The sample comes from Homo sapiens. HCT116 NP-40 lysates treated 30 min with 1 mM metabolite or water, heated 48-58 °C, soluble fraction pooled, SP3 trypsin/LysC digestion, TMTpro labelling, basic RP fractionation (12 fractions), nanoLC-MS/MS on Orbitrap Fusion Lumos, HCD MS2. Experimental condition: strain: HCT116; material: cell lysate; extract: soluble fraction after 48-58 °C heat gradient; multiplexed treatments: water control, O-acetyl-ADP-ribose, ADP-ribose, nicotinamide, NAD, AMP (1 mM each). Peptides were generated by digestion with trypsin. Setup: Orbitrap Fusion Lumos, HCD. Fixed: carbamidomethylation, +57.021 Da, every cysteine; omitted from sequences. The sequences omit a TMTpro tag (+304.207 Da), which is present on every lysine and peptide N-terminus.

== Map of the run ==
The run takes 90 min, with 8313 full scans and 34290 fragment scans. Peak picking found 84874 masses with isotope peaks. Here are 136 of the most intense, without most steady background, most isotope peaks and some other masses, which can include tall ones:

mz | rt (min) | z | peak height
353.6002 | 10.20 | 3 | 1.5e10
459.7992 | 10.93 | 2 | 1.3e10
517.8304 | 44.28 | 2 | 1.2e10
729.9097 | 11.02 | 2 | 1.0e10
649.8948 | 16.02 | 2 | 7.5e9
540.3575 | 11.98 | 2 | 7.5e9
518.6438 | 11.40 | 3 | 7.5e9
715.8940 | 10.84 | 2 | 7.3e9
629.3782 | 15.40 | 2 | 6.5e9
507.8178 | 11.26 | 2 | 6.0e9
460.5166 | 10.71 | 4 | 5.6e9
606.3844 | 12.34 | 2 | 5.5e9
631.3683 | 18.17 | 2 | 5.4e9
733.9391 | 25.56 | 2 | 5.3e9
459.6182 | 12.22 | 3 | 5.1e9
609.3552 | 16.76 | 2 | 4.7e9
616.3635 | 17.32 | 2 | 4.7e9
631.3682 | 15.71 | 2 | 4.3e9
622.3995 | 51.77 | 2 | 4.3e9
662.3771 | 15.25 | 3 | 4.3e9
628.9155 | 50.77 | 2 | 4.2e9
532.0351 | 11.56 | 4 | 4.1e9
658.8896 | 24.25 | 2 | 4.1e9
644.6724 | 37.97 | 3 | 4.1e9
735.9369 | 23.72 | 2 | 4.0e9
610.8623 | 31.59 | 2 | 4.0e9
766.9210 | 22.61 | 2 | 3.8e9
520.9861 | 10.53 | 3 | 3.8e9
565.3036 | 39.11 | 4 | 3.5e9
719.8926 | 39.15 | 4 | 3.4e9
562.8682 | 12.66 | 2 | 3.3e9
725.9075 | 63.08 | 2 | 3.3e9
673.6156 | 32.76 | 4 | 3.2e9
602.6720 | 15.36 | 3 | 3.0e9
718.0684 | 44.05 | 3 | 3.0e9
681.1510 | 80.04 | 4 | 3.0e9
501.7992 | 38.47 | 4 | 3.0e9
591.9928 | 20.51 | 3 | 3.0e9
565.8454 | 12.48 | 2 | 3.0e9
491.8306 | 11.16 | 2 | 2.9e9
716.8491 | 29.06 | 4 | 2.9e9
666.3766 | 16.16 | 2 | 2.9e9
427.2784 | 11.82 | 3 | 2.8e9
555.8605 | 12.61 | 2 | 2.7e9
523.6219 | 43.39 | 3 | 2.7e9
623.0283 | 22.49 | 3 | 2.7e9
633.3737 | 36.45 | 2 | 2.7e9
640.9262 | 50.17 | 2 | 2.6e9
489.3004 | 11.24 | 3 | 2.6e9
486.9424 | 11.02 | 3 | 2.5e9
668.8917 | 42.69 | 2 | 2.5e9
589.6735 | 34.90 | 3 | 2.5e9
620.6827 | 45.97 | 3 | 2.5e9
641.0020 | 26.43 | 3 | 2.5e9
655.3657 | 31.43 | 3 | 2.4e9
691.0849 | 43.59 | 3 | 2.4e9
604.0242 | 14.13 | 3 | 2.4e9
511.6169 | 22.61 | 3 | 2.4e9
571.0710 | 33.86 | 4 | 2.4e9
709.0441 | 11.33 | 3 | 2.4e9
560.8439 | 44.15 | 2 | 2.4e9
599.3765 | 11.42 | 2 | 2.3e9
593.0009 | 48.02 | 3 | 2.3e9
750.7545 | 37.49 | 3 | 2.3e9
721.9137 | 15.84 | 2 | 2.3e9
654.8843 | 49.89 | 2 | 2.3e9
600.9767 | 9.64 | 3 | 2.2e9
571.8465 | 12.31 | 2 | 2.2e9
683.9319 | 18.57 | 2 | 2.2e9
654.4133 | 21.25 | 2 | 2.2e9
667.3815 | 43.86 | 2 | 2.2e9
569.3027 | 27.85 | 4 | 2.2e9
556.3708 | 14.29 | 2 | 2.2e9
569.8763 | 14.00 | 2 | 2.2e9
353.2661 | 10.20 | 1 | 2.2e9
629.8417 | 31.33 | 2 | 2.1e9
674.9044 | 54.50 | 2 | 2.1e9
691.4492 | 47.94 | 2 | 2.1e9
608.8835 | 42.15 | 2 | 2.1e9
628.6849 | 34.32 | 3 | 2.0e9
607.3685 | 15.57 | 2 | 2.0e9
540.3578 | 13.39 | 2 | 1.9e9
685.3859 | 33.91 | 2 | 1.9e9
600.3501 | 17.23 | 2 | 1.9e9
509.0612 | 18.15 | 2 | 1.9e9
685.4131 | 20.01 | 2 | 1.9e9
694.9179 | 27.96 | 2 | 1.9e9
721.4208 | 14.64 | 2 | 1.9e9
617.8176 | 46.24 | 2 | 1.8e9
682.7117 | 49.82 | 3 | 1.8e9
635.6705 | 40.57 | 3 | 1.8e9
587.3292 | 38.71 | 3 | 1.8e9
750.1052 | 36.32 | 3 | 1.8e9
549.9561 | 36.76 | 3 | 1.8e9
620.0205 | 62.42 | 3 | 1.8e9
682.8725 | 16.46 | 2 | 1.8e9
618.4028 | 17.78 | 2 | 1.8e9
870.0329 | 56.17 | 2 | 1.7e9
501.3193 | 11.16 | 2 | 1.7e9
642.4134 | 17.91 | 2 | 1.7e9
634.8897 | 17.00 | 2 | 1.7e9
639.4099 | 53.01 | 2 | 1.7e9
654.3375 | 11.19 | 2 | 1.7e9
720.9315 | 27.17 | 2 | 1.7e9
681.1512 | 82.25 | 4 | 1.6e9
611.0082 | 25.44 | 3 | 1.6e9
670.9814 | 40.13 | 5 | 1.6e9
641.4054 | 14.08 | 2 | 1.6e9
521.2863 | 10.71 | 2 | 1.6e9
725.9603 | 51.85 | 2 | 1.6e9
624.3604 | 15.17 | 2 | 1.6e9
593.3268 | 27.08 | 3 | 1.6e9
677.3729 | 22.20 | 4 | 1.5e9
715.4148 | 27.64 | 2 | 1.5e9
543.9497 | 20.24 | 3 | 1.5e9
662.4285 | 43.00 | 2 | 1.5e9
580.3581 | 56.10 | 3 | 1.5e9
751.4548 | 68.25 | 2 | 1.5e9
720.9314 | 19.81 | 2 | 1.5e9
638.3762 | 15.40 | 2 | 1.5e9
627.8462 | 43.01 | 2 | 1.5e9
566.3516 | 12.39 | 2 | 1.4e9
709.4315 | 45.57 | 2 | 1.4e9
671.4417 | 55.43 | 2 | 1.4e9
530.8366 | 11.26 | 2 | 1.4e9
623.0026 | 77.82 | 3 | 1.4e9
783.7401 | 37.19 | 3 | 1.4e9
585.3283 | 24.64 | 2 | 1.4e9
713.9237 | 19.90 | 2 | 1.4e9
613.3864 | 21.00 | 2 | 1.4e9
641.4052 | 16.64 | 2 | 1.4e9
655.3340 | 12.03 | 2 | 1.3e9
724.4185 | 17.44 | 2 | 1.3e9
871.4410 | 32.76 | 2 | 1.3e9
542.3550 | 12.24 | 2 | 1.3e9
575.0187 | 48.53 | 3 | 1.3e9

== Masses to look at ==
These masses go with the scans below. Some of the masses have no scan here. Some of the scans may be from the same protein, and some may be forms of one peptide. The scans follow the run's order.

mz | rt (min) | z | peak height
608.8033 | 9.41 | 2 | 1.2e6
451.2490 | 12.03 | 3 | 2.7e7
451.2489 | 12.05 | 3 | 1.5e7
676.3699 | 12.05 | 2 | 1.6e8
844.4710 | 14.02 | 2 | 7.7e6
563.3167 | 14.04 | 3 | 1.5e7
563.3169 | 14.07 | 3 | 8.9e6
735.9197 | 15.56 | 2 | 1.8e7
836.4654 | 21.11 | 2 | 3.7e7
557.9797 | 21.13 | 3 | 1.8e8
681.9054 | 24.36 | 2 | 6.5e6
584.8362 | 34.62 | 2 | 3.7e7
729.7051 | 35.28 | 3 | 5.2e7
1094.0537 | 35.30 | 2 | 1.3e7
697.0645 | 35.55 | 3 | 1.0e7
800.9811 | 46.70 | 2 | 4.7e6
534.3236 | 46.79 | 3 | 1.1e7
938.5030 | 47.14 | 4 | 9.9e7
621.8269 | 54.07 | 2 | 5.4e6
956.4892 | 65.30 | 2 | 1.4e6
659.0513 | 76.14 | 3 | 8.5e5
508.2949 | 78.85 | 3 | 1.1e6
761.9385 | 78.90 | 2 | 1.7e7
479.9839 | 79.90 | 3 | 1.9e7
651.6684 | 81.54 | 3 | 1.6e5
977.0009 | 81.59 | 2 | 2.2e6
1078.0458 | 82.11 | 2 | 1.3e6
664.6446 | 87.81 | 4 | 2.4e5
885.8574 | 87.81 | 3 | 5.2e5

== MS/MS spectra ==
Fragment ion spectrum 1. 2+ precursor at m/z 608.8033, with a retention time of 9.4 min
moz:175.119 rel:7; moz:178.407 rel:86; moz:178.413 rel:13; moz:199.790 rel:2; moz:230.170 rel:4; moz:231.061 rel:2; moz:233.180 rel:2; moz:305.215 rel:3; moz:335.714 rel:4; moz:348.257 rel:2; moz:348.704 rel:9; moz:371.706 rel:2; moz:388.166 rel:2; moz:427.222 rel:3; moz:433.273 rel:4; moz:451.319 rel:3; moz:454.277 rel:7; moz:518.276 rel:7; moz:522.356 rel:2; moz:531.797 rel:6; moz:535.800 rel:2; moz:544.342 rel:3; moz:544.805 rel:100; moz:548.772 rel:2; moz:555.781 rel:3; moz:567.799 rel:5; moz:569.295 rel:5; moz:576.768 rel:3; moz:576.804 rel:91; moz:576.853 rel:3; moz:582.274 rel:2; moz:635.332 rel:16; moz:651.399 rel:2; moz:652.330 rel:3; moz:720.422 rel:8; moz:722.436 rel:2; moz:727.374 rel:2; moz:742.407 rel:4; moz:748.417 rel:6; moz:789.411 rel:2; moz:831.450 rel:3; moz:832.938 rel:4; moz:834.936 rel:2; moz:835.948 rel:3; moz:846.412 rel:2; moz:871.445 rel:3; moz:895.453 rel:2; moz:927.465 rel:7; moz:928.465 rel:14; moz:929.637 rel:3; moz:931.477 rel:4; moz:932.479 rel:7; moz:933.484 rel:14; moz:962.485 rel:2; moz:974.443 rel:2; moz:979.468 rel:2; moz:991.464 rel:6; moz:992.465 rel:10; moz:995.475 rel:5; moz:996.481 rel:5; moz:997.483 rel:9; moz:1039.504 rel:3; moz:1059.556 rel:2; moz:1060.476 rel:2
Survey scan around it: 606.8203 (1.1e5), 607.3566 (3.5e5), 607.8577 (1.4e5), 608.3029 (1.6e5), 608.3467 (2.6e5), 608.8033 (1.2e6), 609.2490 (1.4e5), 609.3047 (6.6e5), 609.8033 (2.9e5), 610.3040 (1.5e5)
Call: QSDIM[+15.9949]M[+15.9949]R - 0.90
From: Pleckstrin homology domain-containing family A member 1 (PLEKHA1, Q9HB21)
Interpreted peaks: y1 = 175.119; whole tag = 305.215; b1 = 433.273; y4-CH4SO = 518.276; precursor-CH4SO++ = 576.804; y4 = 582.274; b3 = 635.332; a4 = 720.422; b4 = 748.417; b5-CH4SO = 831.450; b5 = 895.453

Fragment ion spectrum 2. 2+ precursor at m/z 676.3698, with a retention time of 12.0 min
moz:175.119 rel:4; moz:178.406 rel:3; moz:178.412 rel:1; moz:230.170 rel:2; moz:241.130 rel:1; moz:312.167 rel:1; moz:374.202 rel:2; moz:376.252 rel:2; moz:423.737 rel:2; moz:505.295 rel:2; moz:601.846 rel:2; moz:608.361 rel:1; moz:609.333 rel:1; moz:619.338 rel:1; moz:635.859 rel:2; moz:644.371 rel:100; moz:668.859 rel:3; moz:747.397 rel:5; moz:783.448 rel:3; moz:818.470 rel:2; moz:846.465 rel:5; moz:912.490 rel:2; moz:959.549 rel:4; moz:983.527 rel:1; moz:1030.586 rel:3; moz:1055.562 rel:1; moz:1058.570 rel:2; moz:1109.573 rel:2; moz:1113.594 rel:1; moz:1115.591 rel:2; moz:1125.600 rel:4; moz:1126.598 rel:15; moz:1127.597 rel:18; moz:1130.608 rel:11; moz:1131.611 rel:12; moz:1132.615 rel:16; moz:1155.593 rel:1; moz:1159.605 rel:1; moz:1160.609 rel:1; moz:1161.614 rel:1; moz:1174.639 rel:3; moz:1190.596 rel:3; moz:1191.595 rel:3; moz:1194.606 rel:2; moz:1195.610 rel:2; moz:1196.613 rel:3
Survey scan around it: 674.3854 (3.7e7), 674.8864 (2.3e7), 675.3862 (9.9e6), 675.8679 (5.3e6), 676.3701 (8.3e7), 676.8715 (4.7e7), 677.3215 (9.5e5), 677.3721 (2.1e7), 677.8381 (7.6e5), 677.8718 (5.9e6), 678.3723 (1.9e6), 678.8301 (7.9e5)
Call: AENQVLAM[+15.9949]R - 0.90
From: B-cell receptor-associated protein 31 (BCAP31, P51572)
Interpreted peaks: y1 = 175.119; b1 = 376.252; b2 = 505.295; b3 = 619.338; precursor-CH4SO++ = 644.371; b4 = 747.397; y7-CH4SO = 783.448; a5 = 818.470; b5 = 846.465; y8-CH4SO = 912.490; b6 = 959.549; b7 = 1030.586; b8-H2O = 1159.605; b8-H2O isotope = 1160.609; b8-H2O 2nd isotope = 1161.614

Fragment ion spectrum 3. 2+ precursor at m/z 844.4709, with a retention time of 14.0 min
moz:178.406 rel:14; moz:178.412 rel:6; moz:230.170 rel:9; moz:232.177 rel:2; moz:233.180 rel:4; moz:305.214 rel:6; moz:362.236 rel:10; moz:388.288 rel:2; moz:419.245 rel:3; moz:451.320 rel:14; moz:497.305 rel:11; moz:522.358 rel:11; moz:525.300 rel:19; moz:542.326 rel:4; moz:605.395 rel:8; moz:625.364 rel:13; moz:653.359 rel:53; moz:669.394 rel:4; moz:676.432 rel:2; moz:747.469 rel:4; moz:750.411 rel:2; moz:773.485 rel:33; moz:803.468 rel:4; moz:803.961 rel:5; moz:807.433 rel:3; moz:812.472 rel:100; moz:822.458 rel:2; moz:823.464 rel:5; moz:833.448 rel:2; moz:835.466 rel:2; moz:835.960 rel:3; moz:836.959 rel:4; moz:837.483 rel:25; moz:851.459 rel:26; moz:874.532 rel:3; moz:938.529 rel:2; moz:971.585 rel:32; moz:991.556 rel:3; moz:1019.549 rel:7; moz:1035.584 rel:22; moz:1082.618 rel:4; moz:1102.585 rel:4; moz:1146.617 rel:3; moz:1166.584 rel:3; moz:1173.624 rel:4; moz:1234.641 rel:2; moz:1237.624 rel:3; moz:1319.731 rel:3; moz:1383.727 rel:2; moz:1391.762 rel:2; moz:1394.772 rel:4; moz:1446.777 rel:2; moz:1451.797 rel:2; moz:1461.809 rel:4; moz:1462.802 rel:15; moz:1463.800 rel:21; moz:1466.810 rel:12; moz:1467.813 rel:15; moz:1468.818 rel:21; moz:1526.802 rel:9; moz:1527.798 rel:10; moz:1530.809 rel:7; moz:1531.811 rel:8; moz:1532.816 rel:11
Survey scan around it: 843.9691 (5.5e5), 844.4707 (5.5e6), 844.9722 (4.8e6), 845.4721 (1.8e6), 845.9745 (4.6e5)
Call: GYQPTPAM[+15.9949]AK - 0.99
From: Epidermal growth factor receptor kinase substrate 8-like protein 2 (EPS8L2, Q9H6S3)
Interpreted peaks: whole tag = 305.214; b1 = 362.236; y5++ = 419.245; y1 = 451.320; a2 = 497.305; y2 = 522.358; b2 = 525.300; y3-CH4SO = 605.395; a3 = 625.364; b3 = 653.359; y3 = 669.394; y4-CH4SO = 676.432; b4 = 750.411; y5-CH4SO = 773.485; precursor-CH4SO++ = 812.472; a5 = 823.464; b5-H2O = 833.448; precursor-H2O++ = 835.466; precursor-NH3++ = 835.960; y5 = 837.483; b5 = 851.459; y6-CH4SO = 874.532; y6 = 938.529; y7-CH4SO = 971.585; a7 = 991.556; b7 = 1019.549; y7 = 1035.584; b8-CH4SO = 1102.585; y8-NH3 = 1146.617; b8 = 1166.584; b9-CH4SO = 1173.624; b9 = 1237.624

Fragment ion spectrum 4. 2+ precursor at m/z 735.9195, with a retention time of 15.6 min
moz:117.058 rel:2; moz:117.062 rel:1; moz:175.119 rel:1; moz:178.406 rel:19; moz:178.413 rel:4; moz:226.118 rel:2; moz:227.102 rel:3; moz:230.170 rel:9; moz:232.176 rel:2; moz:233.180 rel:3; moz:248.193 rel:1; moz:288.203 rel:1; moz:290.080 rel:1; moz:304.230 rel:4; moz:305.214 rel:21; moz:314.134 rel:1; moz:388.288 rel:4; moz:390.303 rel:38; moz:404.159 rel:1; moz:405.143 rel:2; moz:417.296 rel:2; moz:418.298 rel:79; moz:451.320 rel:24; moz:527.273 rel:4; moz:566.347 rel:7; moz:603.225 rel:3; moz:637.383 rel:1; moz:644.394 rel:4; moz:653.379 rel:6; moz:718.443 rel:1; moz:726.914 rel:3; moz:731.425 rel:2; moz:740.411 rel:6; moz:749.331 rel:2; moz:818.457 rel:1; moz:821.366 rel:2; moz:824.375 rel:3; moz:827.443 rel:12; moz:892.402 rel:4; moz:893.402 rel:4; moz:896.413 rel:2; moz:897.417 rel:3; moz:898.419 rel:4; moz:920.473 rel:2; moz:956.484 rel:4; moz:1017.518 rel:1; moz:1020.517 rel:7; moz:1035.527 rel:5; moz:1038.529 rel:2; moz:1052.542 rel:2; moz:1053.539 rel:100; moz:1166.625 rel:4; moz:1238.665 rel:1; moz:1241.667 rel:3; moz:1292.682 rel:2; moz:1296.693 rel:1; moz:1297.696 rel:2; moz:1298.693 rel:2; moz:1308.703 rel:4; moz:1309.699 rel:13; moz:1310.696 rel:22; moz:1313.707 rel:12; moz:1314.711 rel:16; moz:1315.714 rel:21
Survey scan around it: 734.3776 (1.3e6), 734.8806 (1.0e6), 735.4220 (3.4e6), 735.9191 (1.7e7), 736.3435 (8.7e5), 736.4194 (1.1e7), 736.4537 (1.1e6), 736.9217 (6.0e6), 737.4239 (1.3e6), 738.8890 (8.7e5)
Call: IPESSSDK - 0.99
From: Calmin (CLMN, Q96JQ2)
Interpreted peaks: int. PE = 227.102; whole tag = 305.214; int. PES = 314.134; a1 = 390.303; b1 = 418.298; y1 = 451.320; y7++ = 527.273; y2 = 566.347; int. PESSSD = 603.225; b3 = 644.394; y3 = 653.379; precursor-H2O++ = 726.914; b4 = 731.425; y4 = 740.411; b5 = 818.457; y5 = 827.443; y6 = 956.484; b7 = 1020.517; y7-H2O = 1035.527; y7 = 1053.539

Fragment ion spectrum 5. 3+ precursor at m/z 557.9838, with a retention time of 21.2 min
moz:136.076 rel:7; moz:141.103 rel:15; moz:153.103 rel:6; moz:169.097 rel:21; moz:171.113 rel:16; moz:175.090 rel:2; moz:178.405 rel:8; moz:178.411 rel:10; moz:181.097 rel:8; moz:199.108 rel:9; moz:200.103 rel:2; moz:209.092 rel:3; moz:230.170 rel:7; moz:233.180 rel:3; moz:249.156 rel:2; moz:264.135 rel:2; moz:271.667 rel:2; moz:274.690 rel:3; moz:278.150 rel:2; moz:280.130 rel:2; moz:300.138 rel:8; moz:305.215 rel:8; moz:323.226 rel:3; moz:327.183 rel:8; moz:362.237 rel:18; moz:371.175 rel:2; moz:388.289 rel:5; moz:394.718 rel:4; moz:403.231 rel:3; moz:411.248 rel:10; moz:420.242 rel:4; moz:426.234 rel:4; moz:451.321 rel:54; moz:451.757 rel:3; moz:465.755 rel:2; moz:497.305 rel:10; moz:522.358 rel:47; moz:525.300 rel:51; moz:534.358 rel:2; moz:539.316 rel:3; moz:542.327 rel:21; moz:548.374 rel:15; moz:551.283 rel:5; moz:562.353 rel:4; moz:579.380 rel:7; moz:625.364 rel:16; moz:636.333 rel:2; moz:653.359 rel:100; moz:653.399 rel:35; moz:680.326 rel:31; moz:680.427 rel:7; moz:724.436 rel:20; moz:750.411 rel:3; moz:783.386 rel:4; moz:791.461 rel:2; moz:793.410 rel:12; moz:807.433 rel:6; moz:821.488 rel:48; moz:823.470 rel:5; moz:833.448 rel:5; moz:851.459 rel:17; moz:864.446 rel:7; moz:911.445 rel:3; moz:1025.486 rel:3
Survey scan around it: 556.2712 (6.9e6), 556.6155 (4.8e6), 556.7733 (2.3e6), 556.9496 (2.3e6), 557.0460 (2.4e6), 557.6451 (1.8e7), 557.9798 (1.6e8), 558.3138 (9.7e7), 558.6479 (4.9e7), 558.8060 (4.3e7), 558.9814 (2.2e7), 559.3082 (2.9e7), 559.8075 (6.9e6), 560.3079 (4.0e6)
Relative to scan 3, the neutral mass is about 16.00 Da lighter. The peaks in common include that scan's b1, b2, b3, b4, b5, y1 and y2. Moved by the same mass, divided by the ion's charge: scan 3's y3 to 653.399, y5 to 821.488, y5++ to 411.248.
Call: GYQPTPAMAK - 0.99
From: Epidermal growth factor receptor kinase substrate 8-like protein 2 (EPS8L2, Q9H6S3)
Interpreted peaks: imm. Y = 136.076; int. PA-CO = 141.103; int. PA = 169.097; int. PT-CO = 171.113; int. PT-H2O = 181.097; int. PT = 199.108; int. PAM = 300.138; whole tag = 305.215; b1 = 362.237; int. PAMA = 371.175; y5++ = 411.248; y1 = 451.321; a2 = 497.305; y2 = 522.358; b2 = 525.300; a3 = 625.364; b3-NH3 = 636.333; b3 = 653.359; y3 = 653.399; y4 = 724.436; b4 = 750.411; y5 = 821.488; a5 = 823.470; b5-H2O = 833.448; b5 = 851.459

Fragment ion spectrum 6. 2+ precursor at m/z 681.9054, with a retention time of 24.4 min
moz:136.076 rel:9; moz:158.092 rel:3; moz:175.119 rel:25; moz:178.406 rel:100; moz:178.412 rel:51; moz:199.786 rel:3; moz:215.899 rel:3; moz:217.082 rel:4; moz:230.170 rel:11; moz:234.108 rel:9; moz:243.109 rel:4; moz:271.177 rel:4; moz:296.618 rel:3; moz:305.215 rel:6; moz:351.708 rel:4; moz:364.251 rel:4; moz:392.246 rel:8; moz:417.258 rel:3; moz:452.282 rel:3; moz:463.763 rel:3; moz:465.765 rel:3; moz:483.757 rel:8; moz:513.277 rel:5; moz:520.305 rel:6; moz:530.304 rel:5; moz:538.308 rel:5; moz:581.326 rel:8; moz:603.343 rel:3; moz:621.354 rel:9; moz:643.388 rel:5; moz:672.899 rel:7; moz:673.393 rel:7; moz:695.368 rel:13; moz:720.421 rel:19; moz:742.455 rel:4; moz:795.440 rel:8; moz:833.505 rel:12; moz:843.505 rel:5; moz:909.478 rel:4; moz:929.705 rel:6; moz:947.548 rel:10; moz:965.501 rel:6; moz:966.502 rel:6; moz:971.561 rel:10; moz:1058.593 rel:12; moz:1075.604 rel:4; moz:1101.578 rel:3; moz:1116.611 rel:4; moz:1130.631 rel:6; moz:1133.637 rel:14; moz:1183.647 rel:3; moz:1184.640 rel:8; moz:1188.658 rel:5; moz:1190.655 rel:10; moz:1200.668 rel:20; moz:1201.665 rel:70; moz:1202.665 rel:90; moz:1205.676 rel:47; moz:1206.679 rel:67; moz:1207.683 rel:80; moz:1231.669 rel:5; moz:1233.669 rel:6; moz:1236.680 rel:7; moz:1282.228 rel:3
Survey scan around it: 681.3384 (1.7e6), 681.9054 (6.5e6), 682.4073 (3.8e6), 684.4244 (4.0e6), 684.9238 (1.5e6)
Call: SQTVLNQLR - 0.99
From: Epidermal growth factor receptor kinase substrate 8-like protein 2 (EPS8L2, Q9H6S3)
Interpreted peaks: y1-NH3 = 158.092; y1 = 175.119; y2-NH3 = 271.177; whole tag = 305.215; a1 = 364.251; b1 = 392.246; y4-NH3 = 513.277; b2 = 520.305; y4 = 530.304; b3-H2O = 603.343; b3 = 621.354; y5 = 643.388; precursor-H2O++ = 672.899; precursor-NH3++ = 673.393; b4 = 720.421; y6 = 742.455; b5 = 833.505; y7 = 843.505; b6 = 947.548; y8 = 971.561; b7 = 1075.604

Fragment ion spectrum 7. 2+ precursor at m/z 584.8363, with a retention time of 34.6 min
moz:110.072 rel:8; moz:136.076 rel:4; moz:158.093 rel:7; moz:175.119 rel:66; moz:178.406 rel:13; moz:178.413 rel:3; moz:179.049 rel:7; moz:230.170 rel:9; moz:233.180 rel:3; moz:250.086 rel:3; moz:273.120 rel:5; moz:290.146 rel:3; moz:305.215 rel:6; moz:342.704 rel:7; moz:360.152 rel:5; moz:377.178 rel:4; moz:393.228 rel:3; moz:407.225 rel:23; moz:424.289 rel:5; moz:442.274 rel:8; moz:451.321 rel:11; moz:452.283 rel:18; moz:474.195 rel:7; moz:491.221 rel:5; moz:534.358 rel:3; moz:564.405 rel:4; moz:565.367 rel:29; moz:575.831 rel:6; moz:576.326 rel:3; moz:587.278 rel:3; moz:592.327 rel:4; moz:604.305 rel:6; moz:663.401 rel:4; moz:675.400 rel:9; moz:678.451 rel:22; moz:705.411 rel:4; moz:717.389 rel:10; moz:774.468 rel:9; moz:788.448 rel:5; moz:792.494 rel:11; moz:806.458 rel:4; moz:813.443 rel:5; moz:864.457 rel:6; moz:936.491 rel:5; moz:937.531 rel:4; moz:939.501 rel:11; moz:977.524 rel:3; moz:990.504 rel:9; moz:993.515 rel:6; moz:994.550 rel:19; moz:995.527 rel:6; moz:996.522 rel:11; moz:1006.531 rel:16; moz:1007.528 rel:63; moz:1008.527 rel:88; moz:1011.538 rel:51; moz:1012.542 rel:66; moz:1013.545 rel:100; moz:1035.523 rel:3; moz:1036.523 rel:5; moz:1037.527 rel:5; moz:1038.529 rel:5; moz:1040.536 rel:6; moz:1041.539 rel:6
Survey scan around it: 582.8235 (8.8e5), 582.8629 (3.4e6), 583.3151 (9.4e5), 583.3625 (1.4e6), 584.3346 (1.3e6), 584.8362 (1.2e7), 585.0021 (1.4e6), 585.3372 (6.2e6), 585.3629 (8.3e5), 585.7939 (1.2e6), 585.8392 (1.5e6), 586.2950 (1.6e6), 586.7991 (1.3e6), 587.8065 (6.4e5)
Call: FLLNSDR - 0.99
From: AP-1 complex subunit gamma-like 2 (AP1G2, O75843)
Interpreted peaks: y1-NH3 = 158.093; y1 = 175.119; y2-NH3 = 273.120; y2 = 290.146; whole tag = 305.215; y3-NH3 = 360.152; y3 = 377.178; a1 = 424.289; b1 = 452.283; y4-NH3 = 474.195; y4 = 491.221; b2 = 565.367; precursor-H2O++ = 575.831; precursor-NH3++ = 576.326; y5-NH3 = 587.278; y5 = 604.305; b3 = 678.451; y6 = 717.389; b4 = 792.494; b6-NH3 = 977.524; b6 = 994.550

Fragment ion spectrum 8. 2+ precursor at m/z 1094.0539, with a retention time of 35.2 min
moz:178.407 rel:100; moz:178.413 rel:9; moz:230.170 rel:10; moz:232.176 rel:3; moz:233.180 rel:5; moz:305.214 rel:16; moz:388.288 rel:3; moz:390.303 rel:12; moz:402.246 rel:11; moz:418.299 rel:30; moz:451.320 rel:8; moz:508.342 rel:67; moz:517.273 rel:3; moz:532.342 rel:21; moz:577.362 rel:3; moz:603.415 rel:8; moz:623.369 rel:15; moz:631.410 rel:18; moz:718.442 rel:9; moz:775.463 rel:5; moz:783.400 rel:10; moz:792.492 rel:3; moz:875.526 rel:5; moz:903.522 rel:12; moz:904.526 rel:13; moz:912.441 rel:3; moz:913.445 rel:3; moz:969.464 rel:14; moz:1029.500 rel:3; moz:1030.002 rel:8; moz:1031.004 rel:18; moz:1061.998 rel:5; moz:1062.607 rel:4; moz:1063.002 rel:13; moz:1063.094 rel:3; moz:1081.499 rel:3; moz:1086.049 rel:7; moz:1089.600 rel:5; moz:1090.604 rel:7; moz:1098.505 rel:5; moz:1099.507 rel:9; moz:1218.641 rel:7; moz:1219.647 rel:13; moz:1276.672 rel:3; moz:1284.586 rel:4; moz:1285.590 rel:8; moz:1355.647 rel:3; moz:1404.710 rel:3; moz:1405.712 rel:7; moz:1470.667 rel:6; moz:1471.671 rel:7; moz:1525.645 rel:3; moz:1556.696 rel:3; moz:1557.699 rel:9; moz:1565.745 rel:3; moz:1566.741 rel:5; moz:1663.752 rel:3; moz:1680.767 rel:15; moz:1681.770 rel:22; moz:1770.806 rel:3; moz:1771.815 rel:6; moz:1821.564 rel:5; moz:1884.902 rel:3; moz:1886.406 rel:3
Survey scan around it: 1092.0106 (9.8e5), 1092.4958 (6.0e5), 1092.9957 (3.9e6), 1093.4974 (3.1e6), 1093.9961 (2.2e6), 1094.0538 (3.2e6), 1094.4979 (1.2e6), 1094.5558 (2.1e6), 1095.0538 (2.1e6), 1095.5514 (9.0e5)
Call: INVSGQWEGECN[+0.9840]GK - 0.99
From: Adapter molecule crk (CRK, P46108)
Interpreted peaks: whole tag = 305.214; a1 = 390.303; b1 = 418.299; y1 = 451.320; y2 = 508.342; b2 = 532.342; a3 = 603.415; y3 = 623.369; b3 = 631.410; b4 = 718.442; b5 = 775.463; y4 = 783.400; a6 = 875.526; b6 = 903.522; b6 isotope = 904.526; y5 = 912.441; y5 isotope = 913.445; y6 = 969.464; b7 = 1089.600; y7 = 1098.505; b8 = 1218.641; y8 = 1284.586; b10 = 1404.710; y11 = 1556.696

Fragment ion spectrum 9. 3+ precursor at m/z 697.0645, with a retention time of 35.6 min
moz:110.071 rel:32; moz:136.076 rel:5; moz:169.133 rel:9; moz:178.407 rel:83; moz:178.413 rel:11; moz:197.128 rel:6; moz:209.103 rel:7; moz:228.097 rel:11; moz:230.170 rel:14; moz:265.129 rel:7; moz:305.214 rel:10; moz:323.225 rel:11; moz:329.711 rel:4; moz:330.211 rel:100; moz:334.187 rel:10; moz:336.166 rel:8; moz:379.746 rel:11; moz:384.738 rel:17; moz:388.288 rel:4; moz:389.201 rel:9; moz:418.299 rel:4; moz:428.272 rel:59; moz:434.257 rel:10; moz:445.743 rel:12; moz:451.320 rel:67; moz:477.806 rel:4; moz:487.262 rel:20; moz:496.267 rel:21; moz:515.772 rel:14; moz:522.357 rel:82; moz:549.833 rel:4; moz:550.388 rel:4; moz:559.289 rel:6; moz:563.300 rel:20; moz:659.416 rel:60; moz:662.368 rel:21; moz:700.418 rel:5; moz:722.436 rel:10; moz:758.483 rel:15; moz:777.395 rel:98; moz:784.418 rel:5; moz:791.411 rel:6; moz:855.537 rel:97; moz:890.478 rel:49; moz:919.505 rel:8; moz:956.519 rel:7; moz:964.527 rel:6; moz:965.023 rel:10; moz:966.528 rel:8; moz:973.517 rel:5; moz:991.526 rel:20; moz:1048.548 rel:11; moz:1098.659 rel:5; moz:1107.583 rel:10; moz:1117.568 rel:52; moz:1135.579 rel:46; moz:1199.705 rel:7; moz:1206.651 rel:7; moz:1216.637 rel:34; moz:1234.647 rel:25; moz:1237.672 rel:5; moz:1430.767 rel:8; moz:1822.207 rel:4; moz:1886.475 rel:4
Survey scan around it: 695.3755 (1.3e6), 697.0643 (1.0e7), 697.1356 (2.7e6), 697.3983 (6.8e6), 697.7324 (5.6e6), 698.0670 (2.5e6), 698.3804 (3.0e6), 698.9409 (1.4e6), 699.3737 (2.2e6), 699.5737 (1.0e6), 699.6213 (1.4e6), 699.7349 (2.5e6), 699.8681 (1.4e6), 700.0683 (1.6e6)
Call: EEVDLTGSVPVHAK - 0.99
From: Leucine--tRNA ligase, mitochondrial (LARS2, Q15031)
Interpreted peaks: imm. H = 110.071; int. VP-CO = 169.133; int. VP = 197.128; int. HA = 209.103; whole tag = 305.214; y3++ = 330.211; int. PVH = 334.187; y4++ = 379.746; y5++ = 428.272; b1 = 434.257; y1 = 451.320; y6++ = 477.806; y2 = 522.357; y8++ = 549.833; b2 = 563.300; y3 = 659.416; b3 = 662.368; y4 = 758.483; b4 = 777.395; b12++ = 784.418; y5 = 855.537; b5 = 890.478; b6-H2O = 973.517; b6 = 991.526; b7 = 1048.548; y8 = 1098.659; a8 = 1107.583; b8-H2O = 1117.568; b8 = 1135.579; y9 = 1199.705; a9 = 1206.651; b9-H2O = 1216.637; b9 = 1234.647; b11 = 1430.767

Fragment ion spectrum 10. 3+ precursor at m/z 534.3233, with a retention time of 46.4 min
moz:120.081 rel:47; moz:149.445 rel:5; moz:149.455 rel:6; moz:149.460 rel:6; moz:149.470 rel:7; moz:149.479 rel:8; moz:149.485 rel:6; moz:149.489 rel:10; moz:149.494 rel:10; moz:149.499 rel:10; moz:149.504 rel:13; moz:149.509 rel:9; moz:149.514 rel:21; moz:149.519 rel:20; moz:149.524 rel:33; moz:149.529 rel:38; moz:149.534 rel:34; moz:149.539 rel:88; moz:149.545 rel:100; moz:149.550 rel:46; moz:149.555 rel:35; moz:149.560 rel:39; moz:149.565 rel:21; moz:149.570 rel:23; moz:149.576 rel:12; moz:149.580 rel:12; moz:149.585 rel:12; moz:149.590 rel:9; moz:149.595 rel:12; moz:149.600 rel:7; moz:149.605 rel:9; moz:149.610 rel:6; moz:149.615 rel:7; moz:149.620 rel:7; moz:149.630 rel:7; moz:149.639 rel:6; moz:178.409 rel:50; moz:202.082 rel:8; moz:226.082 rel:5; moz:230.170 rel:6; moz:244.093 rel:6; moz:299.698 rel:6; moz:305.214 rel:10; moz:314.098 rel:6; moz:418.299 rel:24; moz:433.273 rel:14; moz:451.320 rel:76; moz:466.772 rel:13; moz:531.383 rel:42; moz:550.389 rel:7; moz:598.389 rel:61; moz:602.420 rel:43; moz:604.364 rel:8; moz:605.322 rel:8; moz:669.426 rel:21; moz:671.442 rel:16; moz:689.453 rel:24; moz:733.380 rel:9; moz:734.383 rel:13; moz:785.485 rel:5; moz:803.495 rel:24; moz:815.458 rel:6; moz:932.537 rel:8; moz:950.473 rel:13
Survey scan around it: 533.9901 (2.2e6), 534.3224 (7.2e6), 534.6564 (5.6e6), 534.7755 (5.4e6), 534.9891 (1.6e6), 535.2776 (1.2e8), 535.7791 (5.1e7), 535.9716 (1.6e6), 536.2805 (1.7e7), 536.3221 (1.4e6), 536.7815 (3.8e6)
Call: LLASNEAFK - 0.99
From: B-cell receptor-associated protein 31 (BCAP31, P51572)
Interpreted peaks: imm. F = 120.081; y2++ = 299.698; whole tag = 305.214; b1 = 418.299; y1 = 451.320; b2 = 531.383; y2 = 598.389; b3 = 602.420; y3 = 669.426; b4-H2O = 671.442; b4 = 689.453; b5-H2O = 785.485; b5 = 803.495; b6 = 932.537

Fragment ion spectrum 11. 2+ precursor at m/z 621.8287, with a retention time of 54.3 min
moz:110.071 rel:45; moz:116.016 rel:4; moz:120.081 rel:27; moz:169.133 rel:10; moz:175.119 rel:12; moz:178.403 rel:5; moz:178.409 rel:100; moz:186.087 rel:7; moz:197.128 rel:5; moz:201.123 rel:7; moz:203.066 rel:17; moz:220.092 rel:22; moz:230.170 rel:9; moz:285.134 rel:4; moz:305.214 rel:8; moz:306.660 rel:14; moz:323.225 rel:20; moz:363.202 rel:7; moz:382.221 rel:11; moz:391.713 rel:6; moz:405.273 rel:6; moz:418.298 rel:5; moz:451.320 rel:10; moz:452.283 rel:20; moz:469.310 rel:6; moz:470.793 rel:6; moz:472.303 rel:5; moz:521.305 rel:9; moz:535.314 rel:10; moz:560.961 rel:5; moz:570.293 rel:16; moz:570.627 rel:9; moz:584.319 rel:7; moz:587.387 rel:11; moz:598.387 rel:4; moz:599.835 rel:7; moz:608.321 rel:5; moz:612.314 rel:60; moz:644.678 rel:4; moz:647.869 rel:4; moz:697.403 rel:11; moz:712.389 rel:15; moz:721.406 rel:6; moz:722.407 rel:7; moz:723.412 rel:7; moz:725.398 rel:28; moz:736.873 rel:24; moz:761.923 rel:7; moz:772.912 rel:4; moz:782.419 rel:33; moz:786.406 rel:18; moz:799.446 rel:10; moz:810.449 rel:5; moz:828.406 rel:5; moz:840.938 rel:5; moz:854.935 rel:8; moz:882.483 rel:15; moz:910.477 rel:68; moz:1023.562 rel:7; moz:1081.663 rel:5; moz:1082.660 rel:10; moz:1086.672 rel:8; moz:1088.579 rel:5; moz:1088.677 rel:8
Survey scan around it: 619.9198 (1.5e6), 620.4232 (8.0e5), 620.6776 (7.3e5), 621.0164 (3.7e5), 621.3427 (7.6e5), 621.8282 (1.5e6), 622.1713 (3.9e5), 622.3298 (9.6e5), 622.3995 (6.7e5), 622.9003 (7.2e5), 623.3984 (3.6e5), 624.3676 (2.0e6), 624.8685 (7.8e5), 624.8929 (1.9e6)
Call: FCLGQLSN - 0.99
From: Mothers against decapentaplegic homolog 4 (SMAD4, Q13485)
Interpreted peaks: imm. F = 120.081; y2-NH3 = 203.066; y2 = 220.092; whole tag = 305.214; b1 = 452.283; a2 = 584.319; b2 = 612.314; a3 = 697.403; b3 = 725.398; b4 = 782.419; a5 = 882.483; b5 = 910.477; b6 = 1023.562

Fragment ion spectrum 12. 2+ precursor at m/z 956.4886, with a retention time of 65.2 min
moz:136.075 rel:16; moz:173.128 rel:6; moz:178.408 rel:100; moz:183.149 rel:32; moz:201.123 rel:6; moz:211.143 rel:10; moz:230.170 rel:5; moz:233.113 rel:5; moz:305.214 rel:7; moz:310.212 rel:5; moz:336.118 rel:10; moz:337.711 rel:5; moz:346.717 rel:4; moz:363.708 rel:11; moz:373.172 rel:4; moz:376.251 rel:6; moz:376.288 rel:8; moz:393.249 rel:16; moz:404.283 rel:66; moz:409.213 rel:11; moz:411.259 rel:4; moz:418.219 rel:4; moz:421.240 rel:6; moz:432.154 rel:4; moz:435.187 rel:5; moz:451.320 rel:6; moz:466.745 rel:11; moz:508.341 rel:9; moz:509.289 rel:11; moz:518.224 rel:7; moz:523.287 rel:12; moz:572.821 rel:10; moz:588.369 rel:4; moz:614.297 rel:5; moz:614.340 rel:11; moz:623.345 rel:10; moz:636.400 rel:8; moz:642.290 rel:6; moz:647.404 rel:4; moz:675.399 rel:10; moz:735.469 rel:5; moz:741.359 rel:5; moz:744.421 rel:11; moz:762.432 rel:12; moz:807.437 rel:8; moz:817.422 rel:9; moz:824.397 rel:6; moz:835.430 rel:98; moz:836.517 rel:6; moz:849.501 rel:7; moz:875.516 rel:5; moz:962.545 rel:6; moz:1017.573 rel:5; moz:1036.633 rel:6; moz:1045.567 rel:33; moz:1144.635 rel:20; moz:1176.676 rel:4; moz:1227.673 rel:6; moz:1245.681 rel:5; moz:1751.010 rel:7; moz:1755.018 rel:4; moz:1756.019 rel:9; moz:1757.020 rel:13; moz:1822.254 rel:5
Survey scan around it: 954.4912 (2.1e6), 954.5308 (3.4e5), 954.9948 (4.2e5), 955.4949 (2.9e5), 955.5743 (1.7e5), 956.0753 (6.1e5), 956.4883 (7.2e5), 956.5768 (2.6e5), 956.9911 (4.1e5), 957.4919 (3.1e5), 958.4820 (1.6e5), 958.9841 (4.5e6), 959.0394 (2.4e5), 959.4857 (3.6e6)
Call: VPSSCPIVTVDGYVD - 0.99
From: Mothers against decapentaplegic homolog 4 (SMAD4, Q13485)
Interpreted peaks: imm. Y = 136.075; y2 = 233.113; whole tag = 305.214; int. PIV = 310.212; int. DGY = 336.118; int. TVDG = 373.172; a1 = 376.288; b1 = 404.283; int. PIVT = 411.259; int. PSSC = 432.154; y4-H2O = 435.187; b3 = 588.369; int. PSSCPI = 642.290; a4 = 647.404; b4 = 675.399; a5 = 807.437; b5-H2O = 817.422; b5 = 835.430; a7 = 1017.573; b7 = 1045.567; b8 = 1144.635; b9-H2O = 1227.673; b9 = 1245.681

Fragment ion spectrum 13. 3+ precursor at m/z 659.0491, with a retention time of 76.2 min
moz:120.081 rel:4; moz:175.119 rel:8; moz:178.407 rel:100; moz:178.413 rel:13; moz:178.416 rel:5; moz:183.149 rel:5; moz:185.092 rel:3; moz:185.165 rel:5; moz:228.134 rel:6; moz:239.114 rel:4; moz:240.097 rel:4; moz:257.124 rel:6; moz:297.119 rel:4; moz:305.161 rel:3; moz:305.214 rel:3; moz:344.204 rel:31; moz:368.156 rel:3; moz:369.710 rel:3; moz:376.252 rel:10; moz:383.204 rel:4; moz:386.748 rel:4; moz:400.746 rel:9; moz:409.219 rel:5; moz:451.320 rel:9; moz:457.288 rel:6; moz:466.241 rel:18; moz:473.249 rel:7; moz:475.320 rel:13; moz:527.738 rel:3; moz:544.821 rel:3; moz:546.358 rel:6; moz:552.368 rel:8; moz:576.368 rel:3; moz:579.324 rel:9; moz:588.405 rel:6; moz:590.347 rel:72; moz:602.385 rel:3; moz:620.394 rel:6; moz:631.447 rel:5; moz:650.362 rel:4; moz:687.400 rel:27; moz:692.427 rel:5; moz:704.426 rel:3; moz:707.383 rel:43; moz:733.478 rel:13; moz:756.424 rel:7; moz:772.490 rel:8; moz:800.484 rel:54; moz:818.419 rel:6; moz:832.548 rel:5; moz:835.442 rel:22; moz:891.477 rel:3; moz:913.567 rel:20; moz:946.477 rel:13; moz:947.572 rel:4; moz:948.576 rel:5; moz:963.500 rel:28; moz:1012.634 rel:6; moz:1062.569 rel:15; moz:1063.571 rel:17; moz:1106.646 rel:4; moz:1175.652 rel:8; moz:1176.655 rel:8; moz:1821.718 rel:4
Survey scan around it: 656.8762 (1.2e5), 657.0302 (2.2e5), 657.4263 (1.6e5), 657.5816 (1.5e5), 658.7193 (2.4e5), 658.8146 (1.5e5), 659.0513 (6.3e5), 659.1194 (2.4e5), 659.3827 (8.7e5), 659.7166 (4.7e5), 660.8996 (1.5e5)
Call: AVDPILVQQGALGSFR - 0.99
From: Contactin-associated protein-like 3B (CNTNAP3B, Q96NU0) (or a close relative)
Interpreted peaks: imm. F = 120.081; y1 = 175.119; int. VQ = 228.134; int. QQ = 257.124; y2-NH3 = 305.161; whole tag = 305.214; b1 = 376.252; y3 = 409.219; y4 = 466.241; y9-H2O++ = 473.249; b2 = 475.320; y5 = 579.324; b3 = 590.347; y6 = 650.362; b4 = 687.400; y7 = 707.383; a5 = 772.490; b5 = 800.484; y8-NH3 = 818.419; y8 = 835.442; b6 = 913.567; y9-NH3 = 946.477; y9 = 963.500; b7 = 1012.634; y10 = 1062.569; y10 isotope = 1063.571; y11 = 1175.652; y11 isotope = 1176.655

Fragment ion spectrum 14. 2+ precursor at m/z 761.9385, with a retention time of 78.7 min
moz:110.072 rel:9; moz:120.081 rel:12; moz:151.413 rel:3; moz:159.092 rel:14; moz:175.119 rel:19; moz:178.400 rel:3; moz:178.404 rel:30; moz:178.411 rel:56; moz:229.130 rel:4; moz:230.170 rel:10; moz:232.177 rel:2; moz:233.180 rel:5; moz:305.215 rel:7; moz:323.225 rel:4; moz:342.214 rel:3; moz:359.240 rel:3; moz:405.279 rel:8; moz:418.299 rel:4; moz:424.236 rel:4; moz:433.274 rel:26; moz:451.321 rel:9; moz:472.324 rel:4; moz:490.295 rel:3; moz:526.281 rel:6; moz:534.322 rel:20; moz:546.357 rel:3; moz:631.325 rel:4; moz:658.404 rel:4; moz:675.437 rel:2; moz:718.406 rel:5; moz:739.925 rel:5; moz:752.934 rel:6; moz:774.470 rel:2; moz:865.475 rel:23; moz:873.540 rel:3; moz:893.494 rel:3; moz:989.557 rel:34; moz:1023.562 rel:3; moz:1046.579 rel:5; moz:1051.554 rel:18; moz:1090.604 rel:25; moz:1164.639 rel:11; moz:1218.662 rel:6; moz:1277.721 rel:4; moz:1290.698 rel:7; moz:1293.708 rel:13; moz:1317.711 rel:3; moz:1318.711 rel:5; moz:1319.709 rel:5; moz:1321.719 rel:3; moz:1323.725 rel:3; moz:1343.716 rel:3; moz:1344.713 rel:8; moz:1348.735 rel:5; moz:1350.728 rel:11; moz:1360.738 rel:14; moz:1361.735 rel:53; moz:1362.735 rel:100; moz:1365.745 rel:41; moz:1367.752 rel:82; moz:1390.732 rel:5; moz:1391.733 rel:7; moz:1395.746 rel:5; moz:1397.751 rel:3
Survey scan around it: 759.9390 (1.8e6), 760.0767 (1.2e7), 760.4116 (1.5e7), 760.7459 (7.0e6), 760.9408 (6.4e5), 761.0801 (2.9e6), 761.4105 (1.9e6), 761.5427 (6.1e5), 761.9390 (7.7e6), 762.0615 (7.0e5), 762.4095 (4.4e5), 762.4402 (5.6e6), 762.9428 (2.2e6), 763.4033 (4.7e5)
Call: QTPSFWILAR - 0.99
From: NEDD8-activating enzyme E1 regulatory subunit (NAE1, Q13564)
Interpreted peaks: imm. F = 120.081; imm. W = 159.092; y1 = 175.119; y2-NH3 = 229.130; whole tag = 305.215; y3-NH3 = 342.214; y3 = 359.240; a1 = 405.279; b1 = 433.274; y4 = 472.324; b2 = 534.322; int. PSFWI = 631.325; y5 = 658.404; b4 = 718.406; precursor-H2O++ = 752.934; b5 = 865.475; y8 = 989.557; a6 = 1023.562; b6 = 1051.554; y9 = 1090.604; b7 = 1164.639; b8 = 1277.721

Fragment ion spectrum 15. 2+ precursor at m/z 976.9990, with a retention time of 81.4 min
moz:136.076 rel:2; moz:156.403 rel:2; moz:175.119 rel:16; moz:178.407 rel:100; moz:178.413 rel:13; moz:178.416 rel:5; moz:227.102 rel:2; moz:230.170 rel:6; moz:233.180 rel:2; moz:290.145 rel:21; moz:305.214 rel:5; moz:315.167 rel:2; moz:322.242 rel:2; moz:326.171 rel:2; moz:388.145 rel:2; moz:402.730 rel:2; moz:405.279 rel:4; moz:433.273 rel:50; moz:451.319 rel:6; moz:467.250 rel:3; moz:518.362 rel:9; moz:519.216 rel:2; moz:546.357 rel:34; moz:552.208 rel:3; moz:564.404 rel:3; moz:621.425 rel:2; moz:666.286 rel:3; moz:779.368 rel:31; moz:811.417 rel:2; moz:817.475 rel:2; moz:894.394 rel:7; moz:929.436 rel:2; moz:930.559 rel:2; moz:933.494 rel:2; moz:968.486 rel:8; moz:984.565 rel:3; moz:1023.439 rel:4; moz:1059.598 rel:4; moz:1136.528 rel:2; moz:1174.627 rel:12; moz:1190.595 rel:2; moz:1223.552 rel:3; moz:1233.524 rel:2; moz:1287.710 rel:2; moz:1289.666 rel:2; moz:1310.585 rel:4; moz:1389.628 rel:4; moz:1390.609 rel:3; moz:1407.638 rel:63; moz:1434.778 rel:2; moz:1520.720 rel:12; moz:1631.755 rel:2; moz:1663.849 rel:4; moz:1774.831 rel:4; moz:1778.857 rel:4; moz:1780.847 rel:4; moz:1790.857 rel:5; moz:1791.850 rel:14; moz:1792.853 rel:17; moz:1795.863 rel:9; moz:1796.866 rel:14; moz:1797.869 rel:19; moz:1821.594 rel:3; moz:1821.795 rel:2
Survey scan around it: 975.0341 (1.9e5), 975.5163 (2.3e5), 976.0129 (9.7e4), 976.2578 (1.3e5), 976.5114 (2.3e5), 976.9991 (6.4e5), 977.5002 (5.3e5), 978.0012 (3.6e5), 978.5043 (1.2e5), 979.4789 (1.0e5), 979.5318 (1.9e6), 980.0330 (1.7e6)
Call: QIPSSIEDIFNDDR - 0.99
From: NEDD8-activating enzyme E1 regulatory subunit (NAE1, Q13564)
Interpreted peaks: y1 = 175.119; y2 = 290.145; whole tag = 305.214; y3-NH3 = 388.145; a1 = 405.279; b1 = 433.273; a2 = 518.362; y4 = 519.216; b2 = 546.357; y5 = 666.286; y6 = 779.368; b5 = 817.475; y7 = 894.394; b6 = 930.559; precursor-NH3++ = 968.486; y8 = 1023.439; b7 = 1059.598; y9 = 1136.528; b8 = 1174.627; y10 = 1223.552; b9 = 1287.710; y11 = 1310.585; y12-H2O = 1389.628; y12-NH3 = 1390.609; y12 = 1407.638; b10 = 1434.778; y13 = 1520.720; b12 = 1663.849

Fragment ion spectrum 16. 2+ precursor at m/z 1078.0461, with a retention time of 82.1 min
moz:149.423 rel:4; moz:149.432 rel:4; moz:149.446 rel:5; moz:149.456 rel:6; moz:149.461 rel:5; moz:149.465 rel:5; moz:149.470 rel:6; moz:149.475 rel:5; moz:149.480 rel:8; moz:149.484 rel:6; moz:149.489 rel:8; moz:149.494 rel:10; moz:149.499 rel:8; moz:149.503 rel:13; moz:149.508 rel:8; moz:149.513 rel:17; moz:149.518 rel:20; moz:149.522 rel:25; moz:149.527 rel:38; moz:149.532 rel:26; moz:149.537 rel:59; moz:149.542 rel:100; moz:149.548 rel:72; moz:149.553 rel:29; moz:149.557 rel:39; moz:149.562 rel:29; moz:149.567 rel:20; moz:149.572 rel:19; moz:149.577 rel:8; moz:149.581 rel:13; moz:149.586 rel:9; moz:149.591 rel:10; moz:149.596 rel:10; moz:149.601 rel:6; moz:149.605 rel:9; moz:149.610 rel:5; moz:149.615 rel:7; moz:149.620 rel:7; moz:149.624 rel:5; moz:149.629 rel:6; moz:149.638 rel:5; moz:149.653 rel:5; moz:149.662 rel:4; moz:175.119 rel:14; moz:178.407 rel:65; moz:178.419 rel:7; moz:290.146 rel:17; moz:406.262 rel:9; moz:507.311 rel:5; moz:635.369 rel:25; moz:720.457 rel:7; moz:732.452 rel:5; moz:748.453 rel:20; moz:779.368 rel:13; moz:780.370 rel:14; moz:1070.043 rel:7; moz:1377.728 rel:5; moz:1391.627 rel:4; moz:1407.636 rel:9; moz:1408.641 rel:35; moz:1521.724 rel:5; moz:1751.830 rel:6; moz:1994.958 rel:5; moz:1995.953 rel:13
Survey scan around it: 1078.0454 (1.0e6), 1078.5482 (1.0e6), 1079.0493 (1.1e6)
Compared with scan 15, this peptide measures about 202.09 Da heavier. Recurring here: that scan's y1, y2, y6 and y12. Moved by the same mass: scan 15's b1 to 635.369 (b3 here), b2 to 748.453 (b4 here).
Call: TTQIPSSIEDIFNDDR - 0.90
From: NEDD8-activating enzyme E1 regulatory subunit (NAE1, Q13564)
Interpreted peaks: y1 = 175.119; y2 = 290.146; b1 = 406.262; b2 = 507.311; b3 = 635.369; a4 = 720.457; b4 = 748.453; y6 = 779.368; y12 = 1407.636

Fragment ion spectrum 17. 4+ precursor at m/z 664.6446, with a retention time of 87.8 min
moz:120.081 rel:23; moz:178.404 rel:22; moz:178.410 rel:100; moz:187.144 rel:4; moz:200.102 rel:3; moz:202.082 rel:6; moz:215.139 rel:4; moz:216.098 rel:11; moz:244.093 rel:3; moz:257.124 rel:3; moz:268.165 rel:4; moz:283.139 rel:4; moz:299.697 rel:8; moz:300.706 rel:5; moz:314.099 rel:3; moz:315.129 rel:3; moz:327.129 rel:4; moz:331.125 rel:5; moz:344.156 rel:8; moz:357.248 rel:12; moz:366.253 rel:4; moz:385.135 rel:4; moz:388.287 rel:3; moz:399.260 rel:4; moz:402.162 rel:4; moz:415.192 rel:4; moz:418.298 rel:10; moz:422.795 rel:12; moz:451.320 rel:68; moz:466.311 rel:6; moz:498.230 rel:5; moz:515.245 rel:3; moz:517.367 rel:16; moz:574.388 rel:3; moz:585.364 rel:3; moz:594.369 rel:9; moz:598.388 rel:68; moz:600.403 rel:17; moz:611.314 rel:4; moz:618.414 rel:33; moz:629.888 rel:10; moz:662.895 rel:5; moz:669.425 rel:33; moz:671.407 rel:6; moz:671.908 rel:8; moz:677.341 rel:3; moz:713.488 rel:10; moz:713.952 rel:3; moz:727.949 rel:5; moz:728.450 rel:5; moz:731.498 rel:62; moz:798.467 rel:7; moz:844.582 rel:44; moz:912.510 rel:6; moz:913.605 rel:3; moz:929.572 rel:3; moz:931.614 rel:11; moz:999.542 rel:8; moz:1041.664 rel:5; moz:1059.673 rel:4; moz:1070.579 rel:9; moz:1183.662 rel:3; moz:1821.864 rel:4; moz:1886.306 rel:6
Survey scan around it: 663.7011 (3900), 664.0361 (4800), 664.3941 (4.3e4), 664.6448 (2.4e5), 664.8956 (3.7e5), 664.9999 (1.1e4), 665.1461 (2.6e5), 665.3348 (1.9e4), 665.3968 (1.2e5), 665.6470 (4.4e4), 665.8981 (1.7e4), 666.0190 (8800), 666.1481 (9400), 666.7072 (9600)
Compared with scan 10, this peptide measures about 1054.60 Da heavier. The peaks in common include that scan's b1, y1, y2, y2++ and y3.
Call: LVTLISQQATLLASNEAFK - 0.99
From: B-cell receptor-associated protein 31 (BCAP31, P51572)
Interpreted peaks: imm. F = 120.081; int. TL-CO = 187.144; int. QA = 200.102; int. SN = 202.082; int. TL = 215.139; int. SQ = 216.098; int. NE = 244.093; int. QQ = 257.124; y2++ = 299.697; int. NEA = 315.129; int. SNE = 331.125; int. SQQ = 344.156; int. ATLL = 399.260; int. ASNE = 402.162; int. SQQA = 415.192; b1 = 418.298; y1 = 451.320; b2 = 517.367; y2 = 598.388; b3-H2O = 600.403; b3 = 618.414; y3 = 669.425; b4-H2O = 713.488; b4 = 731.498; y4 = 798.467; b5 = 844.582; y5 = 912.510; b6-H2O = 913.605; b6 = 931.614; y6 = 999.542; b7-H2O = 1041.664; b7 = 1059.673; y7 = 1070.579; y8 = 1183.662

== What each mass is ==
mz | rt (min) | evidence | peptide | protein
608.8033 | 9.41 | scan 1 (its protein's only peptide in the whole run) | QSDIM[+15.9949]M[+15.9949]R | PLEKHA1 (rests on one peptide)
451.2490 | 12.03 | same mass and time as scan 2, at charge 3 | AENQVLAM[+15.9949]R | BCAP31
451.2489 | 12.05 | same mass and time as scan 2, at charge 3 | AENQVLAM[+15.9949]R | BCAP31
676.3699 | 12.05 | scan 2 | AENQVLAM[+15.9949]R | BCAP31
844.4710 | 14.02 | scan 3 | GYQPTPAM[+15.9949]AK | EPS8L2
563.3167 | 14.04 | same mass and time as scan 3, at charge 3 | GYQPTPAM[+15.9949]AK | EPS8L2
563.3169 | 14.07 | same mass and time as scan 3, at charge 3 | GYQPTPAM[+15.9949]AK | EPS8L2
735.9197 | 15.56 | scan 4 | IPESSSDK | CLMN
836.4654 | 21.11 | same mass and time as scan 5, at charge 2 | GYQPTPAMAK | EPS8L2
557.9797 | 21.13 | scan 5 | GYQPTPAMAK | EPS8L2
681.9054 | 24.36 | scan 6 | SQTVLNQLR | EPS8L2
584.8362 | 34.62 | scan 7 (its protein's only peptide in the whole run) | FLLNSDR | AP1G2 (rests on one peptide)
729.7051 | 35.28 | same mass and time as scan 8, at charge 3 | INVSGQWEGECN[+0.9840]GK | CRK
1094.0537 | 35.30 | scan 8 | INVSGQWEGECN[+0.9840]GK | CRK
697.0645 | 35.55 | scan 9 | EEVDLTGSVPVHAK | LARS2
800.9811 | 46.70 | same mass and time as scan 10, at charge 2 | LLASNEAFK | BCAP31
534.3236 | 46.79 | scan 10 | LLASNEAFK | BCAP31
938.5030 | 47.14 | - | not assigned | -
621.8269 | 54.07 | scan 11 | FCLGQLSN | SMAD4
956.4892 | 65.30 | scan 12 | VPSSCPIVTVDGYVD | SMAD4
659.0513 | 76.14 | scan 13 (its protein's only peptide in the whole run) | AVDPILVQQGALGSFR | CNTNAP3B (or a close relative) (rests on one peptide)
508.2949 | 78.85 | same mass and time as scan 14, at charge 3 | QTPSFWILAR | NAE1
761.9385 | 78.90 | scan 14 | QTPSFWILAR | NAE1
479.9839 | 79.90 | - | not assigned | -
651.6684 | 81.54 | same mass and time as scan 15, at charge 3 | QIPSSIEDIFNDDR | NAE1
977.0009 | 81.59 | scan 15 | QIPSSIEDIFNDDR | NAE1
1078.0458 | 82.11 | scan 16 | TTQIPSSIEDIFNDDR | NAE1
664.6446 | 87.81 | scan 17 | LVTLISQQATLLASNEAFK | BCAP31
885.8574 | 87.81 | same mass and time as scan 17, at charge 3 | LVTLISQQATLLASNEAFK | BCAP31

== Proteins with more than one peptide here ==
- Scans 2, 10 and 17: 3 peptides of B-cell receptor-associated protein 31 (BCAP31, P51572). These scans cover residues 119-137 and 205-213 of its 246 residues.
- Scans 3, 5 and 6: 2 peptides of Epidermal growth factor receptor kinase substrate 8-like protein 2 (EPS8L2, Q9H6S3). These scans cover residues 123-131 and 486-495 of its 715 residues.
- Scans 11 and 12: 2 peptides of Mothers against decapentaplegic homolog 4 (SMAD4, Q13485). These scans cover residues 341-355 and 362-369 of its 552 residues.
- Scans 14, 15 and 16: 3 peptides of NEDD8-activating enzyme E1 regulatory subunit (NAE1, Q13564). These scans cover residues 278-293 and 300-309 of its 534 residues.